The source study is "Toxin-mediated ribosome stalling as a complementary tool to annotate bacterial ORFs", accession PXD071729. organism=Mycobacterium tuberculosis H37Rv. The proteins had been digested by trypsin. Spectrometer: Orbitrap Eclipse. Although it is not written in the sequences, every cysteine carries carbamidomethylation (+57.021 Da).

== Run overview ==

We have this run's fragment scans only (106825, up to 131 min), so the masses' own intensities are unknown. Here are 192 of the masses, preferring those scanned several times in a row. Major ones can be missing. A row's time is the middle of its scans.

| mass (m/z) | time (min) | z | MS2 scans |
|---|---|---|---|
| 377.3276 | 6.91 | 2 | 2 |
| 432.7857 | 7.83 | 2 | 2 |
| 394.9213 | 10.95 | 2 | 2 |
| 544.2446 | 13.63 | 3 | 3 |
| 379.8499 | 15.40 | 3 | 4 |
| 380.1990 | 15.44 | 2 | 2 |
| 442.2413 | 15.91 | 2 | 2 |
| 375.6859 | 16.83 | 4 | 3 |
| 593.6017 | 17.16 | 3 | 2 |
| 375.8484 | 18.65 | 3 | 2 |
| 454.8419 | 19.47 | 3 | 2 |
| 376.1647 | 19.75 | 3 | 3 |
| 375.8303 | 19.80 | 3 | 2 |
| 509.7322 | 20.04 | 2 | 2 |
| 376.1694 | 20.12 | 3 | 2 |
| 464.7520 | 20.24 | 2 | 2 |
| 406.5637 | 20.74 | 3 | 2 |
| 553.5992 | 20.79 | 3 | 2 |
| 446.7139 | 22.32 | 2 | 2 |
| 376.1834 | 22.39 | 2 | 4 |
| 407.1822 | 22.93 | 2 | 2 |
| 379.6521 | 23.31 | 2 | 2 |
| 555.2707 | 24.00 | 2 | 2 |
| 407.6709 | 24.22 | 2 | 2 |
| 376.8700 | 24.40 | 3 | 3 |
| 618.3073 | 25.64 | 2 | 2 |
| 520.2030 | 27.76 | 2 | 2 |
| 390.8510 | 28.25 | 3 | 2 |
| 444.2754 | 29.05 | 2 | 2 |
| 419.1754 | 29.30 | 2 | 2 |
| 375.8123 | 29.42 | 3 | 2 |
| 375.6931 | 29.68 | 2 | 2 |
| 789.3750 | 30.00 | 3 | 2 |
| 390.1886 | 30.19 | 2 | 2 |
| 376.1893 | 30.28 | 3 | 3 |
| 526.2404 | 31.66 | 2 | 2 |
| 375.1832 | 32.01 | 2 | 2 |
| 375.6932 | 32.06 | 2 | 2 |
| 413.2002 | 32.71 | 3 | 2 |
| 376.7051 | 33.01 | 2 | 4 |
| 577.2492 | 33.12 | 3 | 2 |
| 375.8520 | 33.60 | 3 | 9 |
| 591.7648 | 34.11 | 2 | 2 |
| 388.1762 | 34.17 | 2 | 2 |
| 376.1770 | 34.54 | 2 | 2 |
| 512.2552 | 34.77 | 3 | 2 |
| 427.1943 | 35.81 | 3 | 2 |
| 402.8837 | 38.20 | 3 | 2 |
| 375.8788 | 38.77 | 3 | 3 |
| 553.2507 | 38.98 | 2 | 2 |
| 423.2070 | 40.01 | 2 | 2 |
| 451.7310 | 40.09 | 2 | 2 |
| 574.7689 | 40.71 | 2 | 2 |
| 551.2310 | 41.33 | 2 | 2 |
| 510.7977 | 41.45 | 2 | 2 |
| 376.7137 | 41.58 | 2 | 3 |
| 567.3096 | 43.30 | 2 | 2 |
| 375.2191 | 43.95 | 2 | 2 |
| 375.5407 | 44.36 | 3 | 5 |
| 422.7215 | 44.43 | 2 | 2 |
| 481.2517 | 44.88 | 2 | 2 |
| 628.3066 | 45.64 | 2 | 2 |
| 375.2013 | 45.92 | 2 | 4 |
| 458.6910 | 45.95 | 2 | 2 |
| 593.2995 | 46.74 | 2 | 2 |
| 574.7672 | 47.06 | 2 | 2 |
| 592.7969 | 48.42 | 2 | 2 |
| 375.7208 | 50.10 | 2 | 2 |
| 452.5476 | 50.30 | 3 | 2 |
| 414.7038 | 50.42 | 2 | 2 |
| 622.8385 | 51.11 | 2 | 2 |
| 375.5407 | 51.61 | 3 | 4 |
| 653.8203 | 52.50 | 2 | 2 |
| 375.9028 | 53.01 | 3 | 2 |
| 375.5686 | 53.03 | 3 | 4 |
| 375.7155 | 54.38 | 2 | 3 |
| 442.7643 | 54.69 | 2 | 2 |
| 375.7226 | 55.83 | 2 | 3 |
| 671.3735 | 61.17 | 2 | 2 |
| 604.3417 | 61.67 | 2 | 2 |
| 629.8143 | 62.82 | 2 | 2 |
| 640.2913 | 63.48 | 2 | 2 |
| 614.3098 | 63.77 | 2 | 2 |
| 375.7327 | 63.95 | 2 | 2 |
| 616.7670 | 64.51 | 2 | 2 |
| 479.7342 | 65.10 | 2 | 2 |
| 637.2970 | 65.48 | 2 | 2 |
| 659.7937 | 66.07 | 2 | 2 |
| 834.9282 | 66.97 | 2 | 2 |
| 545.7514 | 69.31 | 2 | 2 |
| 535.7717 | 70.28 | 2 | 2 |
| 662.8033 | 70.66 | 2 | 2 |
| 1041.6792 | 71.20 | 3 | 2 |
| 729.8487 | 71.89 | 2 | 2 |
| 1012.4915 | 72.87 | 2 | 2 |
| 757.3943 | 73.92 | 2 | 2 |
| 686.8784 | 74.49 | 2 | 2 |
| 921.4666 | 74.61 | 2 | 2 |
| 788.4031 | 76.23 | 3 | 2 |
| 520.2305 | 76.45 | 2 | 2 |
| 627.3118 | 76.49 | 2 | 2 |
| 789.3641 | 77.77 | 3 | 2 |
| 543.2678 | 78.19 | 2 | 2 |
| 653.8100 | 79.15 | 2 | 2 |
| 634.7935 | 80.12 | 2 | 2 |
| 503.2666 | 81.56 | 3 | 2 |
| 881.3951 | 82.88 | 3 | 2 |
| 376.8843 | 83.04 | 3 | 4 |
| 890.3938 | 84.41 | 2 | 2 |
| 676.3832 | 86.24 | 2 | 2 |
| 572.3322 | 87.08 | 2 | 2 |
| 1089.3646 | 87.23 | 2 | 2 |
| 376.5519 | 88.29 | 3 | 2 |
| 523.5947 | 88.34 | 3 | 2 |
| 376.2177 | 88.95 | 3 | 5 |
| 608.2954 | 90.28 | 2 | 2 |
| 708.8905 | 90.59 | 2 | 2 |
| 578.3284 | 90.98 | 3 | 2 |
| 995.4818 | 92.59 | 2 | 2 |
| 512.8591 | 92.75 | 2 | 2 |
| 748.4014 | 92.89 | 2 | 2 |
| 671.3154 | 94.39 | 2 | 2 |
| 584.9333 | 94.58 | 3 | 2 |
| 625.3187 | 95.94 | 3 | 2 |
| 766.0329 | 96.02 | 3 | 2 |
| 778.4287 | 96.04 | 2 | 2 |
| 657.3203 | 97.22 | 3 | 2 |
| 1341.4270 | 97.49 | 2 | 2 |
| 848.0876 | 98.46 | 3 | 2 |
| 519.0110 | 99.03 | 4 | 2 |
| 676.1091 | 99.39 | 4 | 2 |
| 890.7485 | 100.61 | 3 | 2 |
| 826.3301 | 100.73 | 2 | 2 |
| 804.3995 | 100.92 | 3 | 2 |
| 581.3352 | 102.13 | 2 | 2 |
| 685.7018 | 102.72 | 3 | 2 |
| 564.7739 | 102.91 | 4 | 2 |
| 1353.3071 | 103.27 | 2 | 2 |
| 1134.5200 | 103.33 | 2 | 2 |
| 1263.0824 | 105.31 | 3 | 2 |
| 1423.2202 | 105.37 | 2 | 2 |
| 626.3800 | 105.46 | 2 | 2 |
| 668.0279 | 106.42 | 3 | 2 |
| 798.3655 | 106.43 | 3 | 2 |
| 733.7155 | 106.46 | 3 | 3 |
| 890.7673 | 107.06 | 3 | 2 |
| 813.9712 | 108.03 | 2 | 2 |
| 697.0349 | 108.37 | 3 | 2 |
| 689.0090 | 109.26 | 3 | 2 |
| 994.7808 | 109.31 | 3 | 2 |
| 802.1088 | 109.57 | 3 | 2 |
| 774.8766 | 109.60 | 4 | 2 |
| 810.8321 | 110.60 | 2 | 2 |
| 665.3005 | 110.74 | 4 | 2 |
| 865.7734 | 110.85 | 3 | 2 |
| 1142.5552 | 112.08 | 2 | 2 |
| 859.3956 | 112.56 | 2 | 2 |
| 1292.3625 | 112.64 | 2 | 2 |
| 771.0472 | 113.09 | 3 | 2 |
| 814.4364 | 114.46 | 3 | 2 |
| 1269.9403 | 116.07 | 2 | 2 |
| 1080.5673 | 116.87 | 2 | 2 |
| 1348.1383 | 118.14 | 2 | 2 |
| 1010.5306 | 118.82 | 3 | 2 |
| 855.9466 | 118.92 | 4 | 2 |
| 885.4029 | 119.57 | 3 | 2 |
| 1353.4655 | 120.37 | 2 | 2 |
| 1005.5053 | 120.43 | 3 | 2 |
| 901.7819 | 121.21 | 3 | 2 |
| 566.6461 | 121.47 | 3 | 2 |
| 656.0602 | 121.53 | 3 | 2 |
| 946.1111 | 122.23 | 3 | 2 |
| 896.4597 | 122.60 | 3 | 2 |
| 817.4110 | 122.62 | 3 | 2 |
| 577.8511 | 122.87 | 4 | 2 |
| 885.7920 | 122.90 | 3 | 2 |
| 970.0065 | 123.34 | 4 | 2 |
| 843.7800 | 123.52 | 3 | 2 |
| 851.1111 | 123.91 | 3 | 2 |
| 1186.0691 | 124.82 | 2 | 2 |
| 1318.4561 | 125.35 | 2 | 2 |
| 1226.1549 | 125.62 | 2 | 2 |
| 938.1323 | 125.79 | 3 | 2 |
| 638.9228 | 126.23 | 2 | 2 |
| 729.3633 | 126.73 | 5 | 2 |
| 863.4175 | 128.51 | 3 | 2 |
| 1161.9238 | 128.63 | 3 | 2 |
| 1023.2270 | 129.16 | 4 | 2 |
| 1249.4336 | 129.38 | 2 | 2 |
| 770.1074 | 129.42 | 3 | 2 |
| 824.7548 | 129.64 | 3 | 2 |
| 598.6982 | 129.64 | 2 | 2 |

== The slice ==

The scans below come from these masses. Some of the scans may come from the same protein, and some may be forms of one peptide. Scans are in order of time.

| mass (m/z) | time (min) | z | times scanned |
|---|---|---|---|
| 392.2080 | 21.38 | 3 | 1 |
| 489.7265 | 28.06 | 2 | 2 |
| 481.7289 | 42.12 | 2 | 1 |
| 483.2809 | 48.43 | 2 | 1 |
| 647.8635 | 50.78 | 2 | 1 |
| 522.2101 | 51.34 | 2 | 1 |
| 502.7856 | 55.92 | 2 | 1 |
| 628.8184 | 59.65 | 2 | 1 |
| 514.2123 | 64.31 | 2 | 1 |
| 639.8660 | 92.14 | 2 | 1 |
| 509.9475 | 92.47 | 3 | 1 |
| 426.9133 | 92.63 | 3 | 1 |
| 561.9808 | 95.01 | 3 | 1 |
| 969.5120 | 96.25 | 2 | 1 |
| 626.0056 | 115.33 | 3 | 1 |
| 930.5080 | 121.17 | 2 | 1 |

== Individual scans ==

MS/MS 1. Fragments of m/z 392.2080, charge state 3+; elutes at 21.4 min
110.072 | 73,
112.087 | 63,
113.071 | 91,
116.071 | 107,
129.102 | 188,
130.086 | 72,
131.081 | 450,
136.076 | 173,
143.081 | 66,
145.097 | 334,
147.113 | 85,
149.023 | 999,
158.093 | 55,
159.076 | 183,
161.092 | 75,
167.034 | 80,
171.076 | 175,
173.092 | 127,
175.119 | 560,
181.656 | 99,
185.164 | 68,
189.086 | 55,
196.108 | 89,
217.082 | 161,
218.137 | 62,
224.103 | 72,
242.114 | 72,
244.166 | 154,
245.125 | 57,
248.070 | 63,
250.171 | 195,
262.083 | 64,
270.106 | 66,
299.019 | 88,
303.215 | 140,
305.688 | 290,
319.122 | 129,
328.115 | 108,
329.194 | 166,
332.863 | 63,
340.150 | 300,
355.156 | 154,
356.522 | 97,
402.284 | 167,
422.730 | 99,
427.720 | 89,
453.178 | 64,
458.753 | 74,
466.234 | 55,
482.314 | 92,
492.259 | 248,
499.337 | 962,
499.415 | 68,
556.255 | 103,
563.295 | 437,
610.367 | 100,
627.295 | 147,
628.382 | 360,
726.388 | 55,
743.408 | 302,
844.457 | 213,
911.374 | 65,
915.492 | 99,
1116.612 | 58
Peak labels:
y1: 175.119
y2: 303.215
y3: 402.284
y4: 499.337
y4++: 250.171
y5: 628.382
y6: 743.408
y7: 844.457
y7++: 422.730
y8: 915.492
b2: 159.076
y1-NH3: 158.093
y4-NH3: 482.314
y5-H2O: 610.367
y5-H2O++: 305.688
b3-H2O: 242.114
a2: 131.081
internal TA-CO: 145.097
internal ST-CO: 161.092
internal ST-H2O: 171.076
internal TA: 173.092
internal ST: 189.086
internal TD: 217.082
imm R-NH3: 112.087
Top candidate: ASTATDEPVKR
Reliability: secure, 99%

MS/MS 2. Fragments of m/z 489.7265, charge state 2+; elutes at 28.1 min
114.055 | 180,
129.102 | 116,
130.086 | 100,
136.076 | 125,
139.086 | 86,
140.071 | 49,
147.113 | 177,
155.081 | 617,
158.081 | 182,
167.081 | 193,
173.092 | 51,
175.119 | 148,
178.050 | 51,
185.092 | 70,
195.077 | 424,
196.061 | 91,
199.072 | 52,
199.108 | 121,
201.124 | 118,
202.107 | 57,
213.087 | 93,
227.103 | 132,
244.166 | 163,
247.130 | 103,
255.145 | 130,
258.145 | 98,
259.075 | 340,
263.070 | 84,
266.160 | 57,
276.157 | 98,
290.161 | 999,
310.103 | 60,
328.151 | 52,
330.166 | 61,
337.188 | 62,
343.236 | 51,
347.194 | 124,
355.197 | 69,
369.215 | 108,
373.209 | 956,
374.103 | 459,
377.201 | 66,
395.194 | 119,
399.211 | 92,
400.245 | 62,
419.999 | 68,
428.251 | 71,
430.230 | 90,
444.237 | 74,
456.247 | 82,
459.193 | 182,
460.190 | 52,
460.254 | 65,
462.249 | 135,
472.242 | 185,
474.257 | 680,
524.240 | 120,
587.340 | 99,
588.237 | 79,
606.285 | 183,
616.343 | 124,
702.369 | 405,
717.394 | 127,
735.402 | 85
Peak labels:
y1: 147.113
y2: 276.157
y3: 373.209
y4: 474.257
y5: 587.340
y6: 702.369
y1-H2O: 129.102
y1-NH3: 130.086
y2-H2O: 258.145
y3-H2O: 355.197
y4-H2O: 456.247
b2-CH4SO: 213.087
b2-H2O: 259.075
b3-H2O: 374.103
b5-H2O: 588.237
internal TPE: 328.151
internal DIT: 330.166
Top candidate: EM[+15.9949]DITPEK
Reliability: secure, 99%

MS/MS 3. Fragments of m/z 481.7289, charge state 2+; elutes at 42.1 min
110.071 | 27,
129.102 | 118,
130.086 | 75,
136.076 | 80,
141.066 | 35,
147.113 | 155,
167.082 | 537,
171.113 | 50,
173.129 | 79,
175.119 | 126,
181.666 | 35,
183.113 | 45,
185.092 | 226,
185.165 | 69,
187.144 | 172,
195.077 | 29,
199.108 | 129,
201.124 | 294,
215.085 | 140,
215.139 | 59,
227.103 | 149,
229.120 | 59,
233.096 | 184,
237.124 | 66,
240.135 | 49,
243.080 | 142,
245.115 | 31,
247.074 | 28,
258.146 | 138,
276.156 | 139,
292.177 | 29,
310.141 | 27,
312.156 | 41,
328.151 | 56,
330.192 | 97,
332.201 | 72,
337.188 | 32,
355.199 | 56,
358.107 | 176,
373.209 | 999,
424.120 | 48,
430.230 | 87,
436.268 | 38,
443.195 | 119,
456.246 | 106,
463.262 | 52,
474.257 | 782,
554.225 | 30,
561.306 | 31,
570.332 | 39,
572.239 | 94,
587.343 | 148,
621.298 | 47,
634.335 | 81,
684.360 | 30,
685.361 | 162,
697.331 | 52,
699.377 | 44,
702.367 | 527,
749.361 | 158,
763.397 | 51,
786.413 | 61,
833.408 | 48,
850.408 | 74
Compared with scan 2, this peptide measures about 16.00 Da lighter. The peaks in common include scan 2's y1, y2, y3, y4, y5 and y6.
Peak labels:
y1: 147.113
y2: 276.156
y3: 373.209
y4: 474.257
y5: 587.343
y6: 702.367
y7: 833.408
y1-H2O: 129.102
y1-NH3: 130.086
y2-H2O: 258.146
y3-H2O: 355.199
y4-H2O: 456.246
y4-NH3++: 229.120
y6-H2O: 684.360
b2-H2O: 243.080
b3-H2O: 358.107
b5-H2O: 572.239
a2: 233.096
internal TP-CO: 171.113
internal IT-CO: 187.144
internal TP: 199.108
internal IT: 215.139
internal PE: 227.103
internal MD: 247.074
internal TPE-H2O: 310.141
internal TPE: 328.151
Top candidate: EMDITPEK
Reliability: secure, 99%

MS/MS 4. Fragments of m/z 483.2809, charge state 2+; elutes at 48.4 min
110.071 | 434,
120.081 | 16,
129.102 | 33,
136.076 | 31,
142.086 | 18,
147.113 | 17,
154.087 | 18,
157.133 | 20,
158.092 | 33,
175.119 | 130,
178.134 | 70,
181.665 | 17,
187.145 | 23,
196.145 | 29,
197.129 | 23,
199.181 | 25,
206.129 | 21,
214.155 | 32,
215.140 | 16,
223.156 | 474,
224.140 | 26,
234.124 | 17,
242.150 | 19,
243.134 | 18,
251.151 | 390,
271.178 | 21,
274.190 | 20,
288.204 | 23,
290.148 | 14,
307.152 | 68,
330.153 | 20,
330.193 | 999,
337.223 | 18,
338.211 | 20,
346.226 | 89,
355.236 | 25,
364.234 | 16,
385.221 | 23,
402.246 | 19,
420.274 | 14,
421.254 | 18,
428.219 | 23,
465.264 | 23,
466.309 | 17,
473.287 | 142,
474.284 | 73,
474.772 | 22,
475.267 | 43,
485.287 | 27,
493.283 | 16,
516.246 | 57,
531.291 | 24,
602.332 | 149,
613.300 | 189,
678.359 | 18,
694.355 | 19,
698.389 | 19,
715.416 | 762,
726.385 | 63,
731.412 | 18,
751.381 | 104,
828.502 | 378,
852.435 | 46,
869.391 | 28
Peak labels:
y1: 175.119
y2: 288.204
y3: 402.246
y4: 473.287
y5: 602.332
y6: 715.416
y7: 828.502
b2: 251.151
b3: 364.234
b4: 493.283
b6: 678.359
y1-NH3: 158.092
y2-NH3: 271.178
y3-NH3: 385.221
y6-NH3: 698.389
b3-H2O: 346.226
b4-H2O: 475.267
a2: 223.156
parent-NH3++: 474.772
internal LE-CO: 215.140
internal LE: 243.134
internal LEAN: 428.219
imm H: 110.071
Top candidate: HLLEANLR
Reliability: secure, 99%
Apparently also in the isolation window: QLLPPEDR (2+, m/z 484.26): b2 242.150, y2 290.148, b3 355.236, y4 516.246, y5 613.300, y6 726.385

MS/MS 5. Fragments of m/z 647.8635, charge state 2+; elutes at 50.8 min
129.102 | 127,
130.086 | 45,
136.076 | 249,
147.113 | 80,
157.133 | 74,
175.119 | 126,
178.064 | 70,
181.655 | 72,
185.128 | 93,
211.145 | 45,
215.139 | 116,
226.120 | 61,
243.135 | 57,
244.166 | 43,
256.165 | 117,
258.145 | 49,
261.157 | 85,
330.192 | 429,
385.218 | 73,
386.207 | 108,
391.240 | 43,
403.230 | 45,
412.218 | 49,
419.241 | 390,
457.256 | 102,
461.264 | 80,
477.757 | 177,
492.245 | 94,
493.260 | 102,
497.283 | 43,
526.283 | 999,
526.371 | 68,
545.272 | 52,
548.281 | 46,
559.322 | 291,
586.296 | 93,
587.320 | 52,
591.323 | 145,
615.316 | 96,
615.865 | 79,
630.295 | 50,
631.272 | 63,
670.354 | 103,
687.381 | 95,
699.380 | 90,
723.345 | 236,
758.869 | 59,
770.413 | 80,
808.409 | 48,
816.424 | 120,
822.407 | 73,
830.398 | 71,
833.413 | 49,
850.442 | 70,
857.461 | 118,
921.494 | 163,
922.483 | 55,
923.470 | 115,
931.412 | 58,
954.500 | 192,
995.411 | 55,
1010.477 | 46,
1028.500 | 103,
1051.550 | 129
Peak labels:
y1: 147.113
y2: 261.157
y8++: 493.260
y10++: 591.323
b2: 211.145
b7: 822.407
b8: 921.494
y1-H2O: 129.102
y1-NH3: 130.086
y8-CH4SO++: 461.264
y10-CH4SO++: 559.322
parent-CH4SO++: 615.865
Top candidate: IPVHM[+15.9949]VEVINK
Reliability: probable, 90%
Apparently also in the isolation window: EIPPSAIEANPR (2+, m/z 647.34): y1 175.119, b2 243.135, y4 457.256, y5 586.296, y6 699.380, y7 770.413, y9 954.500, y10 1051.550

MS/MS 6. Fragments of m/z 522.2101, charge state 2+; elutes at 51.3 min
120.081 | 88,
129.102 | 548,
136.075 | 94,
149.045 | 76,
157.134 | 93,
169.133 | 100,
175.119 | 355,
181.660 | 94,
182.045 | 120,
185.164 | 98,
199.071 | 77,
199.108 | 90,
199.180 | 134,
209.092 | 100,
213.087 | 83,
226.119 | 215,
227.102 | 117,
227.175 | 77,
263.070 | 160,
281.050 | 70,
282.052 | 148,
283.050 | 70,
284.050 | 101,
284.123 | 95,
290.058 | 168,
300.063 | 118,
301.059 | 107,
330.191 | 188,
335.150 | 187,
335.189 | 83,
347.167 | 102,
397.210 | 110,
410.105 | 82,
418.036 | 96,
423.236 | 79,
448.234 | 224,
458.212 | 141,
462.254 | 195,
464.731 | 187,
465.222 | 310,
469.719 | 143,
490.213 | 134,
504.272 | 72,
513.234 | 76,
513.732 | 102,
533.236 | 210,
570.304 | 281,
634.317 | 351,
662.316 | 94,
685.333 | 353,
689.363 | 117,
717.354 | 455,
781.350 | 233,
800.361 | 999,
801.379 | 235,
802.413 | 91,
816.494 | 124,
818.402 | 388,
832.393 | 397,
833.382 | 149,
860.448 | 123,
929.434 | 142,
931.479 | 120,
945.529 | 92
Peak labels:
y1: 175.119
y2: 335.150
y3: 448.234
y4: 634.317
y5: 781.350
b2: 263.070
b3: 410.105
y5-CH4SO: 717.354
b2-CH4SO: 199.071
parent-CH4SO++: 490.213
Top candidate: DM[+15.9949]M[+15.9949]WICR
Reliability: probable, 90%

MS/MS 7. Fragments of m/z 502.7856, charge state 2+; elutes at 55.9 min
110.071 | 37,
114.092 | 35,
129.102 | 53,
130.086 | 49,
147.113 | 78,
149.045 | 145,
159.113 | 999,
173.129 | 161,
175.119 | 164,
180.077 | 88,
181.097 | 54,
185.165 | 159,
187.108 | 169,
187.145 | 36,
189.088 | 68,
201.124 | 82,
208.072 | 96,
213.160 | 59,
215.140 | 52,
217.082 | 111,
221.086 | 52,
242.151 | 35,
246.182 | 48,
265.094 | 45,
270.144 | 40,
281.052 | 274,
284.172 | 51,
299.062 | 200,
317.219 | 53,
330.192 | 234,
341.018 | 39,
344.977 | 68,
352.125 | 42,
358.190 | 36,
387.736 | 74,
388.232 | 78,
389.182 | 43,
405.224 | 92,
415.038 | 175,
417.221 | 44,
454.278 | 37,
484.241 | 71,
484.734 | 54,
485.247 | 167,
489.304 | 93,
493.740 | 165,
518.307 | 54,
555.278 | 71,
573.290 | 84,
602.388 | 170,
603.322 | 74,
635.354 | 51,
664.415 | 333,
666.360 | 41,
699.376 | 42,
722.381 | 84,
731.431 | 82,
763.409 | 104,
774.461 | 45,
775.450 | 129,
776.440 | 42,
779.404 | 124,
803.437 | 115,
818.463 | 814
Peak labels:
y1: 147.113
y2: 246.182
y3: 317.219
y5: 489.304
y6: 602.388
y7: 731.431
y8: 818.463
b2: 187.108
y1-H2O: 129.102
y1-NH3: 130.086
a2: 159.113
internal AAV: 242.151
Top candidate: SVSELTAAVK
Reliability: secure, 99%

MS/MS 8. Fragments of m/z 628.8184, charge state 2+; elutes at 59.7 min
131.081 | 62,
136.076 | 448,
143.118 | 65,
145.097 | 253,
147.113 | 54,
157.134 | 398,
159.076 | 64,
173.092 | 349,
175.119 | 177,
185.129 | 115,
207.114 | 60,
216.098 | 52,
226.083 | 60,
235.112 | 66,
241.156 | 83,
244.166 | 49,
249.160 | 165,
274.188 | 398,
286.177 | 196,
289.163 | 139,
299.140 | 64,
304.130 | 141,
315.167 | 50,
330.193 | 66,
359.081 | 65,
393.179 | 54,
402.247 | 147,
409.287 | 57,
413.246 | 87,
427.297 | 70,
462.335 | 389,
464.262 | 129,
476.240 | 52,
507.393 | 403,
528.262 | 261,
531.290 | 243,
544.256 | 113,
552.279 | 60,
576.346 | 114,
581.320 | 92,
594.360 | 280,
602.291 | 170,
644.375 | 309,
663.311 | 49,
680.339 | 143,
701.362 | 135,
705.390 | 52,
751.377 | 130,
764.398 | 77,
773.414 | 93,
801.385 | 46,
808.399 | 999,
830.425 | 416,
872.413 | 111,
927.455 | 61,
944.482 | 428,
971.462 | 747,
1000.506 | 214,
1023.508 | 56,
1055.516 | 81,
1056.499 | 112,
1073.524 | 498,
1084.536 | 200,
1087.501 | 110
Peak labels:
y1: 175.119
y2: 274.188
y4: 552.279
y5: 680.339
y6: 751.377
y7: 808.399
y8: 971.462
y9: 1084.536
b2: 173.092
b3: 286.177
y5-NH3: 663.311
a2: 145.097
imm Y: 136.076
Top candidate: TALYGAQYDVR
Reliability: secure, 99%
Apparently also in the isolation window: SAVGIEVPNTDR (2+, m/z 629.33): b2 159.076, b4 315.167, y5 602.291, y6 701.362, y9 1000.506

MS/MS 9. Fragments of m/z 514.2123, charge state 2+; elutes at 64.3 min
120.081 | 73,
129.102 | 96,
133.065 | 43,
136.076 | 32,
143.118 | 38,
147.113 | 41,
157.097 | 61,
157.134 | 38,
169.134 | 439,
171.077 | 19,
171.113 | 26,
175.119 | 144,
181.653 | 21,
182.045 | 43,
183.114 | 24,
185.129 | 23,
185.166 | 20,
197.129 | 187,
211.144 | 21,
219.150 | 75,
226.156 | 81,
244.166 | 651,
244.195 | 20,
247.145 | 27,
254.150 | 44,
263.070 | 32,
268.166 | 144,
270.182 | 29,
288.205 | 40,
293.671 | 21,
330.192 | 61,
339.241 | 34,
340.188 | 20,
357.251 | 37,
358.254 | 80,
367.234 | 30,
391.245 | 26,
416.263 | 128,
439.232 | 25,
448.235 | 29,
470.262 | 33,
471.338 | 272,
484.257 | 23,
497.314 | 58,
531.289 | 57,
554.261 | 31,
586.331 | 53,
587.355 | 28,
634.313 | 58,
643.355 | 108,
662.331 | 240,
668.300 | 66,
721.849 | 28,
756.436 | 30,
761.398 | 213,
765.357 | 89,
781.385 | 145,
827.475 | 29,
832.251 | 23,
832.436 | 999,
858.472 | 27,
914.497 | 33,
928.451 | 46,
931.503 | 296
Against scan 6, this peptide measures about 16.00 Da lighter. The peaks in common include that scan's b2, y1, y3 and y4. Shifted by that mass: scan 6's y5 to 765.357.
Peak labels:
y1: 175.119
y3: 448.235
y4: 634.313
y5: 765.357
b2: 263.070
Top candidate: DM[+15.9949]MWICR
Reliability: probable, 90%
Apparently also in the isolation window: LSALGPGGLSR (2+, m/z 514.30): y6 586.331, y7 643.355, y8 756.436, y9 827.475

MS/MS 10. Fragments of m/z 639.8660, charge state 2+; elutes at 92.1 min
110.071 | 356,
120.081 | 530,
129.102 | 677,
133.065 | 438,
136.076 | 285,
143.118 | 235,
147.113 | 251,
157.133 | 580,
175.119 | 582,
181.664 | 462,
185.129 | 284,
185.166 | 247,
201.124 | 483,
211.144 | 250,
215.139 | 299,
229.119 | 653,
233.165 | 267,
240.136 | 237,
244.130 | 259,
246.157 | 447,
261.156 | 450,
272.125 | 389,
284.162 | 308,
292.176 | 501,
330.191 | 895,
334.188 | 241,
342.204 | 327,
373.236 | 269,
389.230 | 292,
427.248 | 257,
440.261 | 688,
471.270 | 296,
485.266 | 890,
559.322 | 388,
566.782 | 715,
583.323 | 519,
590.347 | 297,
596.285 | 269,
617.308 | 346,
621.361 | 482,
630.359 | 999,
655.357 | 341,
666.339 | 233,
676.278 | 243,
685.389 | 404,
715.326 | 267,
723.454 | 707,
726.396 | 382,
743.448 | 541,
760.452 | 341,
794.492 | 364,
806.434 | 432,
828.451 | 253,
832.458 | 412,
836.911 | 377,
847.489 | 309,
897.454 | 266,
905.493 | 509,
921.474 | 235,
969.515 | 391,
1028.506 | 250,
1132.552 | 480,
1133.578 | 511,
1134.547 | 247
Compared with scan 5, this peptide measures about 16.00 Da lighter. Shared peaks include scan 5's b2, y1 and y2. Shifted by that mass, divided by the ion's charge: scan 5's b8 to 905.493, y8++ to 485.266, y10++ to 583.323.
Peak labels:
y1: 147.113
y2: 261.156
y7: 832.458
y8: 969.515
y8++: 485.266
y10++: 583.323
b2: 211.144
b7: 806.434
b8: 905.493
y1-H2O: 129.102
y2-NH3: 244.130
y6-H2O++: 342.204
b6-H2O++: 330.191
internal PVH: 334.188
imm H: 110.071
Top candidate: IPVHMVEVINK
Reliability: secure, 99%

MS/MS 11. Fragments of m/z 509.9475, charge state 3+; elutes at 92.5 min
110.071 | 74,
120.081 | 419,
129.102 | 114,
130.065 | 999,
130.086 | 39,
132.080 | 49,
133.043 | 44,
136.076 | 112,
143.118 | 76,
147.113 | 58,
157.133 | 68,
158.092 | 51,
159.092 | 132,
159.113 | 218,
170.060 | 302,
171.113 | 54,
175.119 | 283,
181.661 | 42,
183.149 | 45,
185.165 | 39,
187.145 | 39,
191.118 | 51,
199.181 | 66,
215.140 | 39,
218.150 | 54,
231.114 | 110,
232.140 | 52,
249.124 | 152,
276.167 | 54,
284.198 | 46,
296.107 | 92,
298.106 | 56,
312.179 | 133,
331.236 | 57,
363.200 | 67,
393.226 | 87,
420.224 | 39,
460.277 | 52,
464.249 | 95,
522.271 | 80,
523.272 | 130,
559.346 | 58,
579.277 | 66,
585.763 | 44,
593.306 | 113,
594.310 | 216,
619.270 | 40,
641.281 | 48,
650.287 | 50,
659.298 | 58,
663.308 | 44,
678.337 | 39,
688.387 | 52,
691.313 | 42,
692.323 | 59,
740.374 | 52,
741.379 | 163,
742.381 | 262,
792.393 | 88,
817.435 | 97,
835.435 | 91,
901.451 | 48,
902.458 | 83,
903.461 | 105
Peak labels:
y1: 147.113
y2: 218.150
y3: 331.236
y4: 460.277
y5: 559.346
y6: 688.387
y7: 817.435
b2: 171.113
b3: 284.198
y1-H2O: 129.102
y1-NH3: 130.086
a2: 143.118
Top candidate: VALLNAEEEVELAK
Reliability: probable, 90%
Apparently also in the isolation window: EFFAEFAR (2+, m/z 508.75): y1 175.119, y3 393.226, y4 522.271, y5 593.306, y6 740.374

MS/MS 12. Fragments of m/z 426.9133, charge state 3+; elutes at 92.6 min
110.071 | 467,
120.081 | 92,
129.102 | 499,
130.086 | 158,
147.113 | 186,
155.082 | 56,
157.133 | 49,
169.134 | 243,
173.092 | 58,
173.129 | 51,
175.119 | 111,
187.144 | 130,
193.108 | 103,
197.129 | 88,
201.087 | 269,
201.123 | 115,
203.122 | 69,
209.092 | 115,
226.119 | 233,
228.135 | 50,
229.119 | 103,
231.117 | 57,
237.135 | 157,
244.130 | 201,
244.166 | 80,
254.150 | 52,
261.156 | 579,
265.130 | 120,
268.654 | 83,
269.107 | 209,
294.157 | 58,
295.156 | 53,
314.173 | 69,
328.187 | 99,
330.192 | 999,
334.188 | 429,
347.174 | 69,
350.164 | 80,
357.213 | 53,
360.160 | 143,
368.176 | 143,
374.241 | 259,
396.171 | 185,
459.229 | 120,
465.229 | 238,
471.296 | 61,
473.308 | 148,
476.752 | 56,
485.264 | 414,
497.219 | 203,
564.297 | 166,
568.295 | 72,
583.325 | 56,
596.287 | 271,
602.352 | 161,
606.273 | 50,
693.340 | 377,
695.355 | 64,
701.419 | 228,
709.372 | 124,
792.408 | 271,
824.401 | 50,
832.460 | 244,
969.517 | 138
The same neutral mass as scan 10, at another charge and at about the same time. Recurring here: that scan's y1, y2, y7, y8, y8++ and y10++.
Peak labels:
y1: 147.113
y2: 261.156
y3: 374.241
y4: 473.308
y5: 602.352
y6: 701.419
y7: 832.460
y8: 969.517
y8++: 485.264
y10++: 583.325
y1-H2O: 129.102
y1-NH3: 130.086
y2-NH3: 244.130
y3-NH3: 357.213
y8-NH3++: 476.752
b6-H2O++: 330.192
internal VEV: 328.187
internal PVH: 334.188
internal MVE: 360.160
internal VHM: 368.176
internal MVEV: 459.229
internal PVHM: 465.229
internal HMVE: 497.219
internal PVHMV: 564.297
internal PVHMVE: 693.340
imm H: 110.071
Top candidate: IPVHMVEVINK
Reliability: secure, 99%

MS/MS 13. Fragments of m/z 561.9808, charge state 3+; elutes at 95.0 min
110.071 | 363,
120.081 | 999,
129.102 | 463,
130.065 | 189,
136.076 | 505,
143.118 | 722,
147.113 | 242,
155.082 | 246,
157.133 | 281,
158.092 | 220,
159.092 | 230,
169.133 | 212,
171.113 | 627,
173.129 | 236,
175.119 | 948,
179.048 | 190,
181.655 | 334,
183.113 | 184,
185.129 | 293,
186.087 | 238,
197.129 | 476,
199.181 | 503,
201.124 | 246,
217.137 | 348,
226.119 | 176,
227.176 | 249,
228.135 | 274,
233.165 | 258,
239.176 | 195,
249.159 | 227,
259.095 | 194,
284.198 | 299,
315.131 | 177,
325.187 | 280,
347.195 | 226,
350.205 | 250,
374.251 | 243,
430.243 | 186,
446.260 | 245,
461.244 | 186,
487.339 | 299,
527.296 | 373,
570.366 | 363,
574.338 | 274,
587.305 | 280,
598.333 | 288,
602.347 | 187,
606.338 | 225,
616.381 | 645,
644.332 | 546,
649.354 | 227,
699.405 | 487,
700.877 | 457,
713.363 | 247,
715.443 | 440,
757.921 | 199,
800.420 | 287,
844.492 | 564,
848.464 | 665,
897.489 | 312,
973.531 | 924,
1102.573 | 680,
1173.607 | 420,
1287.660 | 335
Compared with scan 11, this peptide measures about 156.10 Da heavier. The peaks in common include scan 11's b2 and b3. Moved by the same mass: scan 11's y2 to 374.251 (y3 here), y3 to 487.339 (y4 here), y4 to 616.381 (y5 here), y5 to 715.443 (y6 here), y6 to 844.492 (y7 here).
Peak labels:
y1: 175.119
y3: 374.251
y4: 487.339
y5: 616.381
y6: 715.443
y7: 844.492
y8: 973.531
y9: 1102.573
y10: 1173.607
y10++: 587.305
y11: 1287.660
y11++: 644.332
y12++: 700.877
b2: 171.113
b3: 284.198
y1-NH3: 158.092
a2: 143.118
internal NAE: 315.131
Top candidate: VALLNAEEEVELAKR
Reliability: secure, 99%

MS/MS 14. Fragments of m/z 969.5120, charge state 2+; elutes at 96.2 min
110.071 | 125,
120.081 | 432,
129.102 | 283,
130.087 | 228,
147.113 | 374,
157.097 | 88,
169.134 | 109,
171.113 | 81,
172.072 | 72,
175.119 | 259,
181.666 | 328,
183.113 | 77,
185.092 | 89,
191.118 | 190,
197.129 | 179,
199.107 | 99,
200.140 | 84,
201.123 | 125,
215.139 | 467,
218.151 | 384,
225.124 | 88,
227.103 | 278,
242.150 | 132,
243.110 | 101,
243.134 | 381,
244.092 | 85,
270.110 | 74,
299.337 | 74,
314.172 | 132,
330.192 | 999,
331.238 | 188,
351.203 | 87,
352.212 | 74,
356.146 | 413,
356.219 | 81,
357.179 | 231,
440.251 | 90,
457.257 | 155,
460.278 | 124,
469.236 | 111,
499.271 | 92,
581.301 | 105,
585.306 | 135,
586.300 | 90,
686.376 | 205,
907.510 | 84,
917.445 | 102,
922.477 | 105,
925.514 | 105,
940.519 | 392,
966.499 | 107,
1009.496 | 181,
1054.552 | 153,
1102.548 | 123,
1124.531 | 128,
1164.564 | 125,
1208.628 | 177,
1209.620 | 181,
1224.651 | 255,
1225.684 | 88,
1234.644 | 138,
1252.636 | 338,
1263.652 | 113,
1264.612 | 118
Peak labels:
y1: 147.113
y2: 218.151
y3: 331.238
y4: 460.278
y6: 686.376
y10++: 585.306
b2: 243.134
b3: 356.219
b8: 925.514
b9: 1054.552
b11: 1252.636
y1-H2O: 129.102
y1-NH3: 130.087
y2-H2O: 200.140
y2-NH3: 201.123
y11-H2O: 1208.628
y11-NH3: 1209.620
b2-H2O: 225.124
b5-H2O: 581.301
b8-H2O: 907.510
b11-H2O: 1234.644
a2: 215.139
internal ELA: 314.172
internal PEE: 356.146
internal LQD: 357.179
Top candidate: ELLQDLGREPTPEELAK
Reliability: secure, 99%

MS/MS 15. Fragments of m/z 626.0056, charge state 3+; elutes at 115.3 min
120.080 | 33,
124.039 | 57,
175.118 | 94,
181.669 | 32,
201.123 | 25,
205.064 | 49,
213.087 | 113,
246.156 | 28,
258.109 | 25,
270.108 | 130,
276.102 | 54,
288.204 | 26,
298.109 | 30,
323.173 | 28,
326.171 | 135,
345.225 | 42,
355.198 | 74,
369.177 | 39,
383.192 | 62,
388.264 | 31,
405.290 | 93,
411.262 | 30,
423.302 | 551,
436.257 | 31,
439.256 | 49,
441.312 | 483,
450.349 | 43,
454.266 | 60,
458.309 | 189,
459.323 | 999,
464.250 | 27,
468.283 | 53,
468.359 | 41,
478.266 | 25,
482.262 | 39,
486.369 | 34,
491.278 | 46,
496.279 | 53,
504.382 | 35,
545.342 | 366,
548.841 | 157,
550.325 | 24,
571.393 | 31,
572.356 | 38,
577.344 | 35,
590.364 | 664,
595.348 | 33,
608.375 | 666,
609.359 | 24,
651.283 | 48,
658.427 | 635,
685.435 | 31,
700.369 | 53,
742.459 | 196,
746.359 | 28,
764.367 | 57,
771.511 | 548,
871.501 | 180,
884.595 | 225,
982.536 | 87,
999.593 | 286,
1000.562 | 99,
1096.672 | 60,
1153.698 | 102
Peak labels:
y1: 175.118
y2: 288.204
y4: 458.309
y5: 571.393
y6: 685.435
y7: 742.459
y8: 871.501
y8++: 436.257
b2: 205.064
b3: 276.102
b6: 651.283
b7: 764.367
y9-NH3: 982.536
y9-H2O++: 491.278
b7-CH4SO: 700.369
b7-H2O: 746.359
imm F: 120.080
Top candidate: GM[+15.9949]AFLDLIQEGNLGLIR
Reliability: probable, 90%
Apparently also in the isolation window: VGPDLLLSLVAR (2+, m/z 626.89): y2 246.156, y3 345.225, b4 369.177, b5 482.262, y5 545.342, b6 595.348, y6 658.427, y7 771.511, y8 884.595, y10 1096.672, y11 1153.698

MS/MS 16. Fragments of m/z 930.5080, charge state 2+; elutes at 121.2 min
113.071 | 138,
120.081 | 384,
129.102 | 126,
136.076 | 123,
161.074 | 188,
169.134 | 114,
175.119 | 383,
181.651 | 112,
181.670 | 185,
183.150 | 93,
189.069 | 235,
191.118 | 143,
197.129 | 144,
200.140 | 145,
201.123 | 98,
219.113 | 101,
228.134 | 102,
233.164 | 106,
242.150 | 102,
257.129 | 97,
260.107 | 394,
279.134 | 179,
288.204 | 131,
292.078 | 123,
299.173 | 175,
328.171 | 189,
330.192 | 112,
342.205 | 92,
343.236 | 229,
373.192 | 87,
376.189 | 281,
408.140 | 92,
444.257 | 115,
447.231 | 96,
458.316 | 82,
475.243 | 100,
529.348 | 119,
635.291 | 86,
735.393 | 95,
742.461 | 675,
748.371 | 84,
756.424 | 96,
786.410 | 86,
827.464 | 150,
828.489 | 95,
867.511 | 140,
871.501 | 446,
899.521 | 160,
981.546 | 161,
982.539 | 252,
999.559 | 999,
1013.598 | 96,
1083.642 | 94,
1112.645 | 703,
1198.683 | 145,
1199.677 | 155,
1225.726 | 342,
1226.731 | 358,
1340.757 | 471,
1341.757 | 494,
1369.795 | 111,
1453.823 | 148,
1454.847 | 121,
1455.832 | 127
Against scan 15, the neutral mass is about 15.99 Da lighter. Recurring here: that scan's y1, y2, y7 and y8. Moved by the same mass: that scan's b2 to 189.069, b3 to 260.107, b6 to 635.291, b7 to 748.371.
Peak labels:
y1: 175.119
y2: 288.204
y7: 742.461
y8: 871.501
y9: 999.559
y10: 1112.645
y11: 1225.726
y12: 1340.757
b2: 189.069
b3: 260.107
b6: 635.291
b7: 748.371
y9-H2O: 981.546
y9-NH3: 982.539
y15-H2O++: 827.464
a2: 161.074
internal AF-CO: 191.118
internal NL-CO: 200.140
internal AF: 219.113
internal NL: 228.134
internal IQ: 242.150
internal LDL: 342.205
internal FLD: 376.189
imm F: 120.081
y11 13C: 1226.731
y12 13C: 1341.757
Top candidate: GMAFLDLIQEGNLGLIR
Reliability: secure, 99%

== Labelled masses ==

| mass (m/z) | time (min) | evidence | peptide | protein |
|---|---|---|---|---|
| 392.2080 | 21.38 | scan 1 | ASTATDEPVKR | sigA |
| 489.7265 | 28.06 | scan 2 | EM[+15.9949]DITPEK | sigA |
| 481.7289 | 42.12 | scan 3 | EMDITPEK | sigA |
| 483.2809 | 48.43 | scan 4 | HLLEANLR | sigA (or a close relative) |
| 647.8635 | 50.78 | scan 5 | IPVHM[+15.9949]VEVINK | sigA |
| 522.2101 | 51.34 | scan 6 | DM[+15.9949]M[+15.9949]WICR | sigA |
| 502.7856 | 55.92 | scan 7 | SVSELTAAVK | lysA |
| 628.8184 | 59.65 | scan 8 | TALYGAQYDVR | lysA |
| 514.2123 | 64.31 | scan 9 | DM[+15.9949]MWICR | sigA |
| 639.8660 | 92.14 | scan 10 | IPVHMVEVINK | sigA |
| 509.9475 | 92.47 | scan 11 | VALLNAEEEVELAK | sigA |
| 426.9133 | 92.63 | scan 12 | IPVHMVEVINK | sigA |
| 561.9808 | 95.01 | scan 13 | VALLNAEEEVELAKR | sigA |
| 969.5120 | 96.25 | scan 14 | ELLQDLGREPTPEELAK | sigA |
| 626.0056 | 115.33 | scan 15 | GM[+15.9949]AFLDLIQEGNLGLIR | sigA |
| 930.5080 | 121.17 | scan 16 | GMAFLDLIQEGNLGLIR | sigA |

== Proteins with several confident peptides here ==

- Scans 1, 2, 3, 4, 5, 6, 9, 10, 11, 12, 13, 14, 15 and 16: 9 peptides of RNA polymerase sigma factor SigA (sigA, P9WGI1). These scans cover residues 6-16, 238-252, 280-286, 294-301, 314-330, 368-378 and 385-409 of its 528 residues. 1 of the peptides could also come from a close relative.
- Scans 7 and 8: 2 peptides of Diaminopimelate decarboxylase (lysA, P9WIU7). These scans cover residues 119-128 and 345-355 of its 447 residues.